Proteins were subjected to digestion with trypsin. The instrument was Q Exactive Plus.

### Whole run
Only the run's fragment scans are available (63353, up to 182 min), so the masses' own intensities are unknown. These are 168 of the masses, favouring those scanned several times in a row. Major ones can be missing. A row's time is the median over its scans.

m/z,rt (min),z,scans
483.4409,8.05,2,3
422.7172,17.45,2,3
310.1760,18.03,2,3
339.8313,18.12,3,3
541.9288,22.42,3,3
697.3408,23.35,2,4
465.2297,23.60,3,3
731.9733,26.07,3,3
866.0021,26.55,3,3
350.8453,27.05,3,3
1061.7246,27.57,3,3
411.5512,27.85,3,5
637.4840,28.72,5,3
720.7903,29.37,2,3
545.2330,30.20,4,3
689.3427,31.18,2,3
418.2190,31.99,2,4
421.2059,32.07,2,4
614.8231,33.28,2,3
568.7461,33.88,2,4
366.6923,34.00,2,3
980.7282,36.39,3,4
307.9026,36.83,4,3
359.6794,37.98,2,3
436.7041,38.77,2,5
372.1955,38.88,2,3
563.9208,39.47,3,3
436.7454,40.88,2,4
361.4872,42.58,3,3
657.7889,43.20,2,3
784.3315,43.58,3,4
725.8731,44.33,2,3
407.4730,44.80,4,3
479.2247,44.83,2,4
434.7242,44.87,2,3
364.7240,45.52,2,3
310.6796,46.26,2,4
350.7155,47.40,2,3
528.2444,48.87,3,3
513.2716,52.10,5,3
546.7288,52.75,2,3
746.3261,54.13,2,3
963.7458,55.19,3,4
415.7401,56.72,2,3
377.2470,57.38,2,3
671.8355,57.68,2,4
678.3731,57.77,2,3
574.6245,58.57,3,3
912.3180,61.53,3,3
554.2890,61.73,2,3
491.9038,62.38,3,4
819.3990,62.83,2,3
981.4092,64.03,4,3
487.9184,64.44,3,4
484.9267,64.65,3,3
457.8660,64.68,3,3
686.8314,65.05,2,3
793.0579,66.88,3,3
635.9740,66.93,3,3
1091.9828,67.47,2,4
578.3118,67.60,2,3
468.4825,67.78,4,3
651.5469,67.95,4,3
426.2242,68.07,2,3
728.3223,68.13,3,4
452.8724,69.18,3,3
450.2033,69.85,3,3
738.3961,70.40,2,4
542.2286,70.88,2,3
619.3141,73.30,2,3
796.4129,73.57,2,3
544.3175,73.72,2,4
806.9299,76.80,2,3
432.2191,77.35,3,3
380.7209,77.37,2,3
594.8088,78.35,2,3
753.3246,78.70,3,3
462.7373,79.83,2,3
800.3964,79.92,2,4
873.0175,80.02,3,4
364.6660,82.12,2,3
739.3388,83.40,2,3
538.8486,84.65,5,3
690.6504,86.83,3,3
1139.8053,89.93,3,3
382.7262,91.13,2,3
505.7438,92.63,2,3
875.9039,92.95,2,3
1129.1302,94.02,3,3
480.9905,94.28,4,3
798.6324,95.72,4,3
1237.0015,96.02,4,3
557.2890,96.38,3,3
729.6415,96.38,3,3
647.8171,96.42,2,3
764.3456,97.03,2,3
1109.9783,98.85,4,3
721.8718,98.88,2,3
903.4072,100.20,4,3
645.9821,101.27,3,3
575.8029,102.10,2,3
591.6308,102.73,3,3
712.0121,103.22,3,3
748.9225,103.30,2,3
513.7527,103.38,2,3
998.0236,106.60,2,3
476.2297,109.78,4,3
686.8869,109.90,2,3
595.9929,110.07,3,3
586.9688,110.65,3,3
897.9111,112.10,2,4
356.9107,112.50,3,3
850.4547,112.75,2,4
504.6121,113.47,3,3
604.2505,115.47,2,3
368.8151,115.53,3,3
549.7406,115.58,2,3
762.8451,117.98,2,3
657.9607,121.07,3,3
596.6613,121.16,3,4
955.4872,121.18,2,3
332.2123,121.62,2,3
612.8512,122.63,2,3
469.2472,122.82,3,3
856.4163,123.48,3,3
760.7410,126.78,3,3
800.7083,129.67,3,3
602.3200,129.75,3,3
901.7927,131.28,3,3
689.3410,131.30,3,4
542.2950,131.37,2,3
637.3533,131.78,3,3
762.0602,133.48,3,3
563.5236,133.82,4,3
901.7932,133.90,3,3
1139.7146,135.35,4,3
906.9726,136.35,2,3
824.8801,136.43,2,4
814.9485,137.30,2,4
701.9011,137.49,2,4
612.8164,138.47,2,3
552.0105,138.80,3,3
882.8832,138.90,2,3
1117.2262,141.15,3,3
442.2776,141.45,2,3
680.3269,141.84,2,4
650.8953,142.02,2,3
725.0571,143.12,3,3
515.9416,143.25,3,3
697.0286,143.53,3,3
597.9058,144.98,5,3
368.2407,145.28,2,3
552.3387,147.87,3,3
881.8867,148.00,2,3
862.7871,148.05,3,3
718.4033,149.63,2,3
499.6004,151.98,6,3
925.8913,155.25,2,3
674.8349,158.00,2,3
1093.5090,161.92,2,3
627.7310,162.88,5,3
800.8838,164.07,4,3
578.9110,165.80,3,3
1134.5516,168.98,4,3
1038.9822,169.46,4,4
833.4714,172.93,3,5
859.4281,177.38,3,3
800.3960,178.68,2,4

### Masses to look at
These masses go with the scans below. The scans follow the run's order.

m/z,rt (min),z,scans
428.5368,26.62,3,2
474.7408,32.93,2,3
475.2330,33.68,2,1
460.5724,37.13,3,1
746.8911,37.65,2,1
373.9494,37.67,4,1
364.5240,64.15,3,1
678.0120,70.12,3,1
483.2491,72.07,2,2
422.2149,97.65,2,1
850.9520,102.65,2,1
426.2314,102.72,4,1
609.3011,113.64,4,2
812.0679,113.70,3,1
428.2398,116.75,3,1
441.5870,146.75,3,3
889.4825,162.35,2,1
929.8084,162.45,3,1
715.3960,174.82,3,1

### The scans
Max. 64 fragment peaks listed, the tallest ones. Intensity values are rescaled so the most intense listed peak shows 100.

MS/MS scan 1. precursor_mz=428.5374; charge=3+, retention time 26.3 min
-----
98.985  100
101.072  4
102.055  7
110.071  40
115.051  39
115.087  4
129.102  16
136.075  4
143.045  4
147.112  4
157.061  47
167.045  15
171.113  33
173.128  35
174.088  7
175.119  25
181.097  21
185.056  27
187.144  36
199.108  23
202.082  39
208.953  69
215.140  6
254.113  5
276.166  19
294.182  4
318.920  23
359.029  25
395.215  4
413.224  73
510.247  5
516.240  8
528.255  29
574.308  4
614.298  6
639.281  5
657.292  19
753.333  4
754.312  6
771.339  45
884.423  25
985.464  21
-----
Ion assignments:
102.055	imm E
110.071	imm H
171.113	int PT-CO
174.088	a2
175.119	y1
181.097	int PT-H2O
185.056	b2-NH3
187.144	int TL-CO
199.108	int PT
202.082	b2
215.140	int TL
276.166	y2
395.215	y3-H2O
413.224	y3
510.247	y4-H2O
528.255	y4
639.281	y5-H2O
657.292	y5
753.333	y6-H2O
754.312	y6-NH3
771.339	y6
884.423	y7
985.464	y8
Candidates:
1. SNPTLNEDHTR 0.75

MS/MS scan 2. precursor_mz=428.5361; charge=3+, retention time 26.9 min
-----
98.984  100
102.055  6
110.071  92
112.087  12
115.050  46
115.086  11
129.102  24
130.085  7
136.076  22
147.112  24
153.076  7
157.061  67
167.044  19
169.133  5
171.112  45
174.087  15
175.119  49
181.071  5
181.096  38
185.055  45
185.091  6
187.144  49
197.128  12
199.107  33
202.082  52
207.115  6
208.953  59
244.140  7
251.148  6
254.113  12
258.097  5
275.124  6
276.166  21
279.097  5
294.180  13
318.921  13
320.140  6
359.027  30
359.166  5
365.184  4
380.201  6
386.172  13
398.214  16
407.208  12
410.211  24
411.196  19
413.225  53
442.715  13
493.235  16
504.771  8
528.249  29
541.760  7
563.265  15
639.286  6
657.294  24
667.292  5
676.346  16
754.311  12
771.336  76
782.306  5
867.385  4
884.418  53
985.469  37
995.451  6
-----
Ion assignments:
102.055	imm E
110.071	imm H
112.087	imm R-NH3
171.112	int PT-CO
174.087	a2
175.119	y1
181.096	int PT-H2O
185.055	b2-NH3
199.107	int PT
202.082	b2
207.115	y3++
276.166	y2
320.140	y5-H2O++
386.172	y6++
413.225	y3
442.715	y7++
493.235	y8++
528.249	y4
541.760	y9++
639.286	y5-H2O
657.294	y5
754.311	y6-NH3
771.336	y6
867.385	y7-NH3
884.418	y7
985.469	y8
Candidates:
1. SNPTLNEDHTR 0.75

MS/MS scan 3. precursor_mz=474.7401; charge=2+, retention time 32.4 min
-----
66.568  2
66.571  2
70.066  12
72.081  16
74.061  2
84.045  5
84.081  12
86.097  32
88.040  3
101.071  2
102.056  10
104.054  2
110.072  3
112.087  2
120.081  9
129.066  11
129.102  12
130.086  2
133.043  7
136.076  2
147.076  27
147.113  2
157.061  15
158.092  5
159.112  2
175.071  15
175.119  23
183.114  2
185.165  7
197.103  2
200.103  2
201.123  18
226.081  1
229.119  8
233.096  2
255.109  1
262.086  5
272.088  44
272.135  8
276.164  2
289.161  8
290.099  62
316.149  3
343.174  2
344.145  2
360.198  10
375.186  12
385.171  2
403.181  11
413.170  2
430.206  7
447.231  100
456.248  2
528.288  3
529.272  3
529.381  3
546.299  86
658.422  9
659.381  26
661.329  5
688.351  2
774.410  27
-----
Ion assignments:
72.081	imm V
86.097	imm L/I
88.040	imm D
112.087	imm R-NH3
147.076	a2
157.061	b2-H2O
158.092	y1-NH3
175.071	b2
175.119	y1
201.123	int DL-CO
229.119	int DL
272.088	b3-H2O
272.135	y2-NH3
289.161	y2
290.099	b3
316.149	int SDL
343.174	y3-NH3
360.198	y3
375.186	a4
385.171	b4-H2O
403.181	b4
430.206	y4-NH3
447.231	y4
528.288	y5-H2O
529.272	y5-NH3
546.299	y5
659.381	y6
774.410	y7
Candidates:
1. SSDLVSANR 0.99

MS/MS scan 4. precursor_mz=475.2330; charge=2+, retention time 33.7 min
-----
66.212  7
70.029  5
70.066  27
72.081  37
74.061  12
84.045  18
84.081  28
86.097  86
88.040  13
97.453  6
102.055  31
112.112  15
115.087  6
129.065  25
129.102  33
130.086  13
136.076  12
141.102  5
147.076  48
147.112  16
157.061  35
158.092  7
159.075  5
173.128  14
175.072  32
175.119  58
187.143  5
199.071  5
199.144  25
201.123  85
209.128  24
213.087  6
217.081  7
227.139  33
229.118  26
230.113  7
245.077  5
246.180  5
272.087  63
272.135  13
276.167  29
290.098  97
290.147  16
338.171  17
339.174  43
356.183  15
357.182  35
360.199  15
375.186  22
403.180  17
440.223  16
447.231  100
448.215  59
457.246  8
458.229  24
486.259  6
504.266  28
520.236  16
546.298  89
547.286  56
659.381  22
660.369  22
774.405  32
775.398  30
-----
Against scan 3, the neutral mass is about 0.99 Da heavier. The peaks in common include that scan's b2, b3, b4 and y1. Shifted by that mass: scan 3's y2 to 290.147, y4 to 448.215, y5 to 547.286, y6 to 660.369, y7 to 775.398.
Ion assignments:
72.081	imm V
86.097	imm L/I
88.040	imm D
147.076	a2
157.061	b2-H2O
158.092	y1-NH3
175.072	b2
175.119	y1
272.087	b3-H2O
272.135	y2-H2O
290.098	b3
290.147	y2
375.186	a4
403.180	b4
448.215	y4
547.286	y5
660.369	y6
775.398	y7
Candidates:
1. SSDLVSAN[+0.9840]R 0.85

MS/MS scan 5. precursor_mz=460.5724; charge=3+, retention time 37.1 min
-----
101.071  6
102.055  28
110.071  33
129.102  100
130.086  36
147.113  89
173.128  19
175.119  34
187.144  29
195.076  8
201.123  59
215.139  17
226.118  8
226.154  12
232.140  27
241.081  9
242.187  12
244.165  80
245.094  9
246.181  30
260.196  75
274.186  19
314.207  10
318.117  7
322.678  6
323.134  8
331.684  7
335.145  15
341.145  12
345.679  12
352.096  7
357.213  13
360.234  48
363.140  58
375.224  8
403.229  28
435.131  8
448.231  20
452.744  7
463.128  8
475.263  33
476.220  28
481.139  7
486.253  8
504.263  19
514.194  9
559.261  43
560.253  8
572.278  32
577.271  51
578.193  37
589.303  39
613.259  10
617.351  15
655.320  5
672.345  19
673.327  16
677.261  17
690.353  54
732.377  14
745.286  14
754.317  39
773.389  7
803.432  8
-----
Ion assignments:
101.071	imm Q
110.071	imm H
175.119	y1
232.140	y2
335.145	a3
345.679	b6++
360.234	y3
363.140	b3
448.231	a4
452.744	y8++
475.263	y4
476.220	b4
559.261	b5-H2O
572.278	y5-NH3
577.271	b5
589.303	y5
672.345	b6-H2O
673.327	b6-NH3
690.353	b6
773.389	b7-H2O
803.432	y7
Candidates:
1. [-17.0265]-QNHITITNDKGR 0.99

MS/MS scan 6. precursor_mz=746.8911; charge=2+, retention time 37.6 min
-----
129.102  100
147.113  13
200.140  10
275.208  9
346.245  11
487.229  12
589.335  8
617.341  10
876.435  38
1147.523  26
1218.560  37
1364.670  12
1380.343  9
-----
Ion assignments:
129.102	y1-H2O
147.113	y1
200.140	int AK
275.208	y2
346.245	y3
487.229	b5-NH3
617.341	b6
876.435	y8
1147.523	b11
1218.560	b12
1364.670	y13
Candidates:
1. KGFGNIATNEDAKK 0.90

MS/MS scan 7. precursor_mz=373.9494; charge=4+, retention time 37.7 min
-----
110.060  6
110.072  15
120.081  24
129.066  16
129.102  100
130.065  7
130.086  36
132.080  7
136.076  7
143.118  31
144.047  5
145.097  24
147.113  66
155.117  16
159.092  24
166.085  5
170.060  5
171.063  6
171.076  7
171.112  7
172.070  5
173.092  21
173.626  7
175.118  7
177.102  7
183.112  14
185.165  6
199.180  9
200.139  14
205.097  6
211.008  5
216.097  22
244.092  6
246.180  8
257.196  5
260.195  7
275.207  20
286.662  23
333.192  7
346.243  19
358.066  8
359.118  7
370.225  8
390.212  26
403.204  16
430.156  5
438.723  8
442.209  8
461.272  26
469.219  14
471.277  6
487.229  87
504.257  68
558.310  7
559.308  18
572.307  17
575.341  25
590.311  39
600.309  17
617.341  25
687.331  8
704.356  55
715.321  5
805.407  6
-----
The same neutral mass as scan 6, at another charge and at about the same time. Shared peaks include scan 6's b6, y1, y2 and y3.
Ion assignments:
120.081	imm F
129.102	y1-H2O
130.086	y1-NH3
145.097	int AT-CO
147.113	y1
172.070	int GN
173.092	int AT
173.626	y3++
177.102	int GF-CO
200.139	int AK
205.097	int GF
216.097	int TN
244.092	int NE
257.196	y2-H2O
275.207	y2
333.192	b3
346.243	y3
359.118	int NED
390.212	b4
403.204	y7++
430.156	int NEDA
438.723	y8++
461.272	y4
487.229	b5-NH3
504.257	b5
572.307	y5-H2O
590.311	y5
600.309	b6-NH3
617.341	b6
687.331	y6-NH3
704.356	y6
805.407	y7
Candidates:
1. KGFGNIATNEDAKK 0.99

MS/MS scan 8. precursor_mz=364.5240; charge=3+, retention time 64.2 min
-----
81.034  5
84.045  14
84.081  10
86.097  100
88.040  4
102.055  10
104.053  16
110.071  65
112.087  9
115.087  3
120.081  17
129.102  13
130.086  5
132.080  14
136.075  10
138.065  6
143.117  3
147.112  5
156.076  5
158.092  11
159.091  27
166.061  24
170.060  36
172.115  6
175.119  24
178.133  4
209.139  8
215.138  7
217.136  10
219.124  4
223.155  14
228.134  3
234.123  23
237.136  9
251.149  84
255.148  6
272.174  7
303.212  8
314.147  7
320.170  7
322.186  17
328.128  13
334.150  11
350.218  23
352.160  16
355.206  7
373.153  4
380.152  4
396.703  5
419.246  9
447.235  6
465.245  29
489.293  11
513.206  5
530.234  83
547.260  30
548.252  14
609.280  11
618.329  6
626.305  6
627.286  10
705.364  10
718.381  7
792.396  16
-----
Ion assignments:
84.045	imm E-H2O
84.081	imm K-NH3
86.097	imm L/I
102.055	imm E
112.087	imm R-NH3
158.092	y1-NH3
159.091	imm W
175.119	y1
272.174	a2
303.212	y2
396.703	y6++
489.293	y3
618.329	y4
705.364	y5
792.396	y6
Candidates:
1. WISSEWKR 0.90

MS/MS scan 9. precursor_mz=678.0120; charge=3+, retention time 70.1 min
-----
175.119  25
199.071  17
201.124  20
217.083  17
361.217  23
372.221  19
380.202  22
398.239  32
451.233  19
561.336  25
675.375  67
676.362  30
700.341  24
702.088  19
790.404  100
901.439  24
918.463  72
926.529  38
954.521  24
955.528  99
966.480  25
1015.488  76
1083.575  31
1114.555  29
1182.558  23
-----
Ion assignments:
175.119	y1
199.071	int TD-H2O
201.124	int VT
217.083	int TD
361.217	y3
561.336	y5
675.375	y6
700.341	b6
790.404	y7
901.439	y8-NH3
918.463	y8
1015.488	b9
1114.555	b10
Candidates:
1. KPSQMQVTDVQDNSISVR 0.90

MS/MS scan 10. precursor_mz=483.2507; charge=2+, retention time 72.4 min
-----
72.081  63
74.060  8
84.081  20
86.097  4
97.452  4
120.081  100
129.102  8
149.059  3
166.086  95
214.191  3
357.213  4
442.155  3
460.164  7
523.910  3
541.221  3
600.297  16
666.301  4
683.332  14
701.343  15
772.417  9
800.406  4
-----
Ion assignments:
72.081	imm V
74.060	imm T
84.081	imm K-NH3
86.097	imm L/I
120.081	imm F
166.086	y1
214.191	a2
357.213	b3
460.164	int DQDT
600.297	b5
683.332	b6-H2O
701.343	b6
772.417	a7
800.406	b7
Candidates:
1. KLDQDTVF 0.98

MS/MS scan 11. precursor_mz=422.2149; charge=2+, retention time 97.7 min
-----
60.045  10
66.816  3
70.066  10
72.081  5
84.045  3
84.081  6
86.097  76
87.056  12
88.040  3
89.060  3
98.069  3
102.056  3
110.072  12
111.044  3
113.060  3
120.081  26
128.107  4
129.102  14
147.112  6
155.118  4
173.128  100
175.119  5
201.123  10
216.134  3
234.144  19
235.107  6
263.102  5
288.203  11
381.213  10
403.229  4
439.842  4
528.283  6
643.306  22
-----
Ion assignments:
60.045	a1
84.081	imm K-NH3
86.097	imm L/I
88.040	imm D
120.081	imm F
129.102	y1-H2O
147.112	y1
173.128	a2
201.123	b2
216.134	y2-H2O
234.144	y2
235.107	int FS
263.102	int DF
381.213	y3
528.283	y4
643.306	y5
Candidates:
1. SLDFFSK 0.99

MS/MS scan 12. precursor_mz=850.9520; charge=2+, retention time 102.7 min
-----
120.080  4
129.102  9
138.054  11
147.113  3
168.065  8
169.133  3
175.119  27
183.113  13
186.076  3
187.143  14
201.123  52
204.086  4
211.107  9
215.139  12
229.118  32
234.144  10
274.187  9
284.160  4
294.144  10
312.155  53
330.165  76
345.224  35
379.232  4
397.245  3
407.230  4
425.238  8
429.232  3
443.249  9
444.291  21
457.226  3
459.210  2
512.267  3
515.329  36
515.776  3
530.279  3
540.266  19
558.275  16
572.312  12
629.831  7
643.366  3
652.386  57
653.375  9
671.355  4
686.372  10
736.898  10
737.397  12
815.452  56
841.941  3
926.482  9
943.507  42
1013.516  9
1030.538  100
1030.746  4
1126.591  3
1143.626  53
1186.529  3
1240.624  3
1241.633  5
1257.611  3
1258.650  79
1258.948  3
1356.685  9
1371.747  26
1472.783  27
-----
Ion assignments:
175.119	y1
187.143	int TL-CO
201.123	a2
211.107	b2-H2O
215.139	int TL
229.118	b2
274.187	y2
312.155	b3-H2O
330.165	b3
345.224	y3
425.238	b4-H2O
429.232	int VTLD
443.249	b4
444.291	y4
515.329	y5
515.776	y9++
530.279	a5
540.266	b5-H2O
558.275	b5
572.312	y10++
629.831	y11++
643.366	a6
652.386	y6
671.355	b6
686.372	y12++
736.898	y13++
737.397	y13++ 13C
815.452	y7
841.941	p-H2O++
926.482	y8-NH3
943.507	y8
1013.516	y9-NH3
1030.538	y9
1126.591	y10-NH3
1143.626	y10
1241.633	y11-NH3
1257.611	b11
1258.650	y11
1356.685	b12
1371.747	y12
1472.783	y13
Candidates:
1. EVTLDLSQYHAVAVR 0.99

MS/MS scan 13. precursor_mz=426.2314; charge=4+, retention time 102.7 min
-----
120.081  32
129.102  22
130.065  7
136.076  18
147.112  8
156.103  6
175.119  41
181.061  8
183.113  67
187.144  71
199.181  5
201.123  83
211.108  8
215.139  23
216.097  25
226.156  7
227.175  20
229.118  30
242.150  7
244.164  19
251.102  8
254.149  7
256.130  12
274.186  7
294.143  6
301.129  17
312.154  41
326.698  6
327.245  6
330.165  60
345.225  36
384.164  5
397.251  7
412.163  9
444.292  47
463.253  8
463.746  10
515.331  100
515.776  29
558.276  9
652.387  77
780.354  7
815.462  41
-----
Ion assignments:
136.076	imm Y
175.119	y1
187.144	int TL-CO
201.123	a2
211.108	b2-H2O
215.139	int TL
216.097	int SQ
229.118	b2
242.150	int AVA
274.186	y2
301.129	int YH
312.154	b3-H2O
326.698	y6++
330.165	b3
345.225	y3
444.292	y4
463.746	y8-NH3++
515.331	y5
515.776	y9++
558.276	b5
652.387	y6
Candidates:
1. EVTLDLSQYHAVAVR as its M+1 isotope 0.99

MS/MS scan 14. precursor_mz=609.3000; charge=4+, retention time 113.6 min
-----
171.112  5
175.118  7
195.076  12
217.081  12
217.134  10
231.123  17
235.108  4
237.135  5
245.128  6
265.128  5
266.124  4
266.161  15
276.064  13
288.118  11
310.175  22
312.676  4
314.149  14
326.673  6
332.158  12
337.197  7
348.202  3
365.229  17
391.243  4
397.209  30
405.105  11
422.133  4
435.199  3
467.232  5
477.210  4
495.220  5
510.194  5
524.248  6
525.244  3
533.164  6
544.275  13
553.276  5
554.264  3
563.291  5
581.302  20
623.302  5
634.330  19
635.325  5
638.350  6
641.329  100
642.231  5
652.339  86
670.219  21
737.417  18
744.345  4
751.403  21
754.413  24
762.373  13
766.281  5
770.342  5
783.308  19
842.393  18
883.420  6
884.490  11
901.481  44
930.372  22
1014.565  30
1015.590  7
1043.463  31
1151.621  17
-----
Ion assignments:
171.112	int AV
217.081	int SE
217.134	int PF-CO
235.108	int FS
237.135	int HV
245.128	int PF
266.124	int QH
266.161	b2
276.064	int C[+57.0215]D
288.118	int SEA
310.175	y2
314.149	int PFS-H2O
326.673	b6++
332.158	int PFS
348.202	b3-NH3
365.229	b3
397.209	y3
405.105	int C[+57.0215]DE
495.220	int PFSY
510.194	int DEQH
533.164	int C[+57.0215]DEQ
544.275	y4
563.291	b5-H2O
581.302	b5
634.330	b6-H2O
641.329	y5
652.339	b6
751.403	b7
754.413	y6
762.373	y12++
842.393	y13++
883.420	y14-NH3++
901.481	y7
1014.565	y8
1151.621	y9
Candidates:
1. KHVSEAVC[+57.0215]DEQHLFLPFSYK 0.99

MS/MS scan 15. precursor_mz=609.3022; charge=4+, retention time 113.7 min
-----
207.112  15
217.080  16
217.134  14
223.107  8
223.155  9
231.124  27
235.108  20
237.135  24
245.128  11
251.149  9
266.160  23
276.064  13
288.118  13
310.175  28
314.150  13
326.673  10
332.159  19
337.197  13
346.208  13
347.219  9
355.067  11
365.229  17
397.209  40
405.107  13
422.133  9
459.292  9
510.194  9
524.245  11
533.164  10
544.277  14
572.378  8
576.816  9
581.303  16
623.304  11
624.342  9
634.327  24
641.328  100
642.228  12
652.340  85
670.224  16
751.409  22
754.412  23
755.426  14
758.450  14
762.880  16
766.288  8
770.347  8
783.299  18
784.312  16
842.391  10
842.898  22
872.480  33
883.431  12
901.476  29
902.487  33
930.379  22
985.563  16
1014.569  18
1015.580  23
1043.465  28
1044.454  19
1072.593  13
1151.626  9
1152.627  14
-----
Same precursor as scan 14 and at about the same time. Recurring here: scan 14's y3, y4, y5, y6, y7, y8, y9 and y13++.
Ion assignments:
207.112	int FS-CO
217.080	int SE
217.134	int PF-CO
223.155	int HL-CO
235.108	int FS
237.135	int HV
245.128	int PF
251.149	int HL
266.160	b2
276.064	int C[+57.0215]D
288.118	int SEA
310.175	y2
314.150	int PFS-H2O
326.673	b6++
332.159	int PFS
347.219	b3-H2O
365.229	b3
397.209	y3
405.107	int C[+57.0215]DE
510.194	int DEQH
533.164	int C[+57.0215]DEQ
544.277	y4
581.303	b5
624.342	a6
634.327	b6-H2O
641.328	y5
652.340	b6
751.409	b7
754.412	y6
842.391	y13++
901.476	y7
902.487	y7 13C
1014.569	y8
1151.626	y9
Candidates:
1. KHVSEAVC[+57.0215]DEQHLFLPFSYK 0.99

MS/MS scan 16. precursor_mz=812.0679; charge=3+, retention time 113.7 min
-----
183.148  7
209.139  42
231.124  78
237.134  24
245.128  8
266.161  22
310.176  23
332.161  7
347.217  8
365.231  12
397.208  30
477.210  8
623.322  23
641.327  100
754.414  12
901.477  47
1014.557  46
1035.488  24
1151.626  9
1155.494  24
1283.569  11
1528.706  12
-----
The same neutral mass as scan 15, in a different charge state and at about the same time. Shared peaks include scan 15's b3, y2, y3, y5, y6, y7, y8 and y9.
Ion assignments:
209.139	int HV-CO
237.134	int HV
245.128	int PF
266.161	b2
310.176	y2
332.161	int PFS
347.217	b3-H2O
365.231	b3
397.208	y3
623.322	y5-H2O
641.327	y5
754.414	y6
901.477	y7
1014.557	y8
1035.488	y17++
1151.626	y9
1283.569	b11
Candidates:
1. KHVSEAVC[+57.0215]DEQHLFLPFSYK 0.99

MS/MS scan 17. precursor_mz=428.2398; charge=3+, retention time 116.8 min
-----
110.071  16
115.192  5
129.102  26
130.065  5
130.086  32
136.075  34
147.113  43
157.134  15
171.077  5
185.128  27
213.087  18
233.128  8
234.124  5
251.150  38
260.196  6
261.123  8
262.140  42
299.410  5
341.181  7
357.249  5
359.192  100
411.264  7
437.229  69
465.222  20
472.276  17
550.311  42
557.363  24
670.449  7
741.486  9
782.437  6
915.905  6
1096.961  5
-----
Ion assignments:
110.071	imm H
129.102	y1-H2O
130.086	y1-NH3
136.075	imm Y
147.113	y1
213.087	int PD
233.128	int PY-CO
251.150	b2
261.123	int PY
262.140	y2
341.181	y3-H2O
359.192	y3
437.229	b3
472.276	y4
550.311	b4
Candidates:
1. IHWLPYIPDK as its M+1 isotope 0.99

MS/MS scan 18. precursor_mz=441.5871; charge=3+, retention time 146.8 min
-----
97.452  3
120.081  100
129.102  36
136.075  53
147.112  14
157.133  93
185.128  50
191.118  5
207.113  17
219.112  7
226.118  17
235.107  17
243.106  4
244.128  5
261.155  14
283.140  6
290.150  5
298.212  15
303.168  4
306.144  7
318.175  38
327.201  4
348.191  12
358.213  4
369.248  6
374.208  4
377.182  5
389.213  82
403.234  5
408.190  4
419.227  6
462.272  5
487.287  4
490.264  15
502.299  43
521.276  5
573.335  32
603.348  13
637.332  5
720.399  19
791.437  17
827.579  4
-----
Ion assignments:
120.081	imm F
129.102	y1-H2O
136.075	imm Y
147.112	y1
157.133	a2
185.128	b2
191.118	int AF-CO
207.113	int AY-CO
219.112	int AF
235.107	int AY
243.106	int AGN
244.128	y2-NH3
261.155	y2
290.150	int AFA
298.212	b3
306.144	int AYA
318.175	y3
348.191	int LAY
369.248	b4
389.213	y4
403.234	int AFAL
419.227	int LAYA
502.299	y5
573.335	y6
603.348	b6
720.399	y7
791.437	y8
Candidates:
1. ALLAYAFALAGNK 0.99

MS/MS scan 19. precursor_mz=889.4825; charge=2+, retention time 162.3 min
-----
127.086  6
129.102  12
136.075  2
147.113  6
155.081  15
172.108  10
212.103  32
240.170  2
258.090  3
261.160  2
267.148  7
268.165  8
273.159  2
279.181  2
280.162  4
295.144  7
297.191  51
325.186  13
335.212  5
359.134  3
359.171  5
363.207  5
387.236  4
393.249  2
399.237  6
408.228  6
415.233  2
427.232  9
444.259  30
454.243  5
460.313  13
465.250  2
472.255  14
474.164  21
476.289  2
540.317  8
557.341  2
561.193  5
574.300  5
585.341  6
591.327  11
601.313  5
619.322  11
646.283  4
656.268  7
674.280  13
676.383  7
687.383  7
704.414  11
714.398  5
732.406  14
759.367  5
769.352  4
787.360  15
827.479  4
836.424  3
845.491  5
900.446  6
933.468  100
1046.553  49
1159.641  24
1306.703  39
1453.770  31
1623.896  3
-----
Ion assignments:
127.086	a2
129.102	y1-H2O
147.113	y1
155.081	b2
212.103	b3
258.090	int PC[+57.0215]
261.160	int LF
267.148	int FF-CO
268.165	int PGL
295.144	int FF
297.191	a4
325.186	b4
408.228	int LFF
415.233	int PGLF
444.259	a5
454.243	b5-H2O
460.313	y4
465.250	int GLFF
472.255	b5
474.164	int PC[+57.0215]TD
561.193	int PC[+57.0215]TDS
591.327	a6
601.313	b6-H2O
619.322	b6
674.280	int PC[+57.0215]TDSL
676.383	y6
704.414	a7
714.398	b7-H2O
732.406	b7
827.479	b8-H2O
836.424	y7
845.491	b8
933.468	y8
1046.553	y9
1159.641	y10
1306.703	y11
1453.770	y12
Candidates:
1. GPGLFFILPC[+57.0215]TDSLIK 0.99

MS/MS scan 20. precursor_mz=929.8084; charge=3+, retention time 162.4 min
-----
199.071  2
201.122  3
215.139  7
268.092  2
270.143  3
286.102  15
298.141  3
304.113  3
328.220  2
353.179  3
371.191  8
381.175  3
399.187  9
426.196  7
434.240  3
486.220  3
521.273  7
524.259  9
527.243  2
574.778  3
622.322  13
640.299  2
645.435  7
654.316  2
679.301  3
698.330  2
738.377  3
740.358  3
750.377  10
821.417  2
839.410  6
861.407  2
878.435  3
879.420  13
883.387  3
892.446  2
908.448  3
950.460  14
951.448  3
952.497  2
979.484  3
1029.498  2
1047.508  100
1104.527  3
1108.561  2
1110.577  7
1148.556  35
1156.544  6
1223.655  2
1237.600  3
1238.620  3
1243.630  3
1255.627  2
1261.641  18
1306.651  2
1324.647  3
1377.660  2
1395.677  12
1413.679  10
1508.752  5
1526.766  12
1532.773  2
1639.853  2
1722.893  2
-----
Ion assignments:
199.071	b2-H2O
201.122	int SI
215.139	int LT
270.143	int TPA
286.102	b3-H2O
298.141	int PAE
304.113	b3
328.220	int LLT
399.187	b4-H2O
426.196	int PAEQ
434.240	y3
486.220	b5-H2O
521.273	y4
524.259	y9++
527.243	int PAEQT
574.778	y10++
622.322	y5
750.377	y6
861.407	y7-H2O
879.420	y7
950.460	y8
1029.498	y9-H2O
1047.508	y9
1148.556	y10
1156.544	b11
1237.600	b12-H2O
1243.630	y11-H2O
1255.627	b12
1261.641	y11
1324.647	b13-H2O
1395.677	b14-H2O
1413.679	b14
1508.752	b15-H2O
1526.766	b15
1639.853	b16
1722.893	b17-H2O
Candidates:
1. ESSISTALEHTVSALLTPAEQTSTWK 0.99

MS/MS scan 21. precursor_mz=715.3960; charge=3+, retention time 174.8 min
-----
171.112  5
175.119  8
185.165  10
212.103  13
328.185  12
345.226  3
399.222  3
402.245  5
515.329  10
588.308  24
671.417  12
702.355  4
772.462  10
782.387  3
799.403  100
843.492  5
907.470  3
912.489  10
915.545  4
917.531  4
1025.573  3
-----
Ion assignments:
175.119	y1
185.165	a2
212.103	int PN
328.185	b3
588.308	y5
702.355	y6
799.403	y7
912.489	y8
917.531	b8
1025.573	y9
Candidates:
1. LVDIVTYLMALIPNPSTQR 0.90

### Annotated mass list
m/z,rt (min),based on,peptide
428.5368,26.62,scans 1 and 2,SNPTLNEDHTR (uncertain)
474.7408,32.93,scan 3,SSDLVSANR
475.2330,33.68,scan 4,SSDLVSAN[+0.9840]R
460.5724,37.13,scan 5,[-17.0265]-QNHITITNDKGR
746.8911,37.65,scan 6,KGFGNIATNEDAKK
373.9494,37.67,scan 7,KGFGNIATNEDAKK
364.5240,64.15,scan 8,WISSEWKR
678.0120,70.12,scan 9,KPSQMQVTDVQDNSISVR
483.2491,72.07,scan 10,KLDQDTVF
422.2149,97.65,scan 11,SLDFFSK
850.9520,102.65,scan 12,EVTLDLSQYHAVAVR
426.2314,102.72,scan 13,EVTLDLSQYHAVAVR as its M+1 isotope
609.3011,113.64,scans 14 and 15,KHVSEAVC[+57.0215]DEQHLFLPFSYK
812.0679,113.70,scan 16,KHVSEAVC[+57.0215]DEQHLFLPFSYK
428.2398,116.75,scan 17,IHWLPYIPDK as its M+1 isotope
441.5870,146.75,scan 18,ALLAYAFALAGNK
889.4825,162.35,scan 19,GPGLFFILPC[+57.0215]TDSLIK
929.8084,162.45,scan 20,ESSISTALEHTVSALLTPAEQTSTWK
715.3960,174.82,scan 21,LVDIVTYLMALIPNPSTQR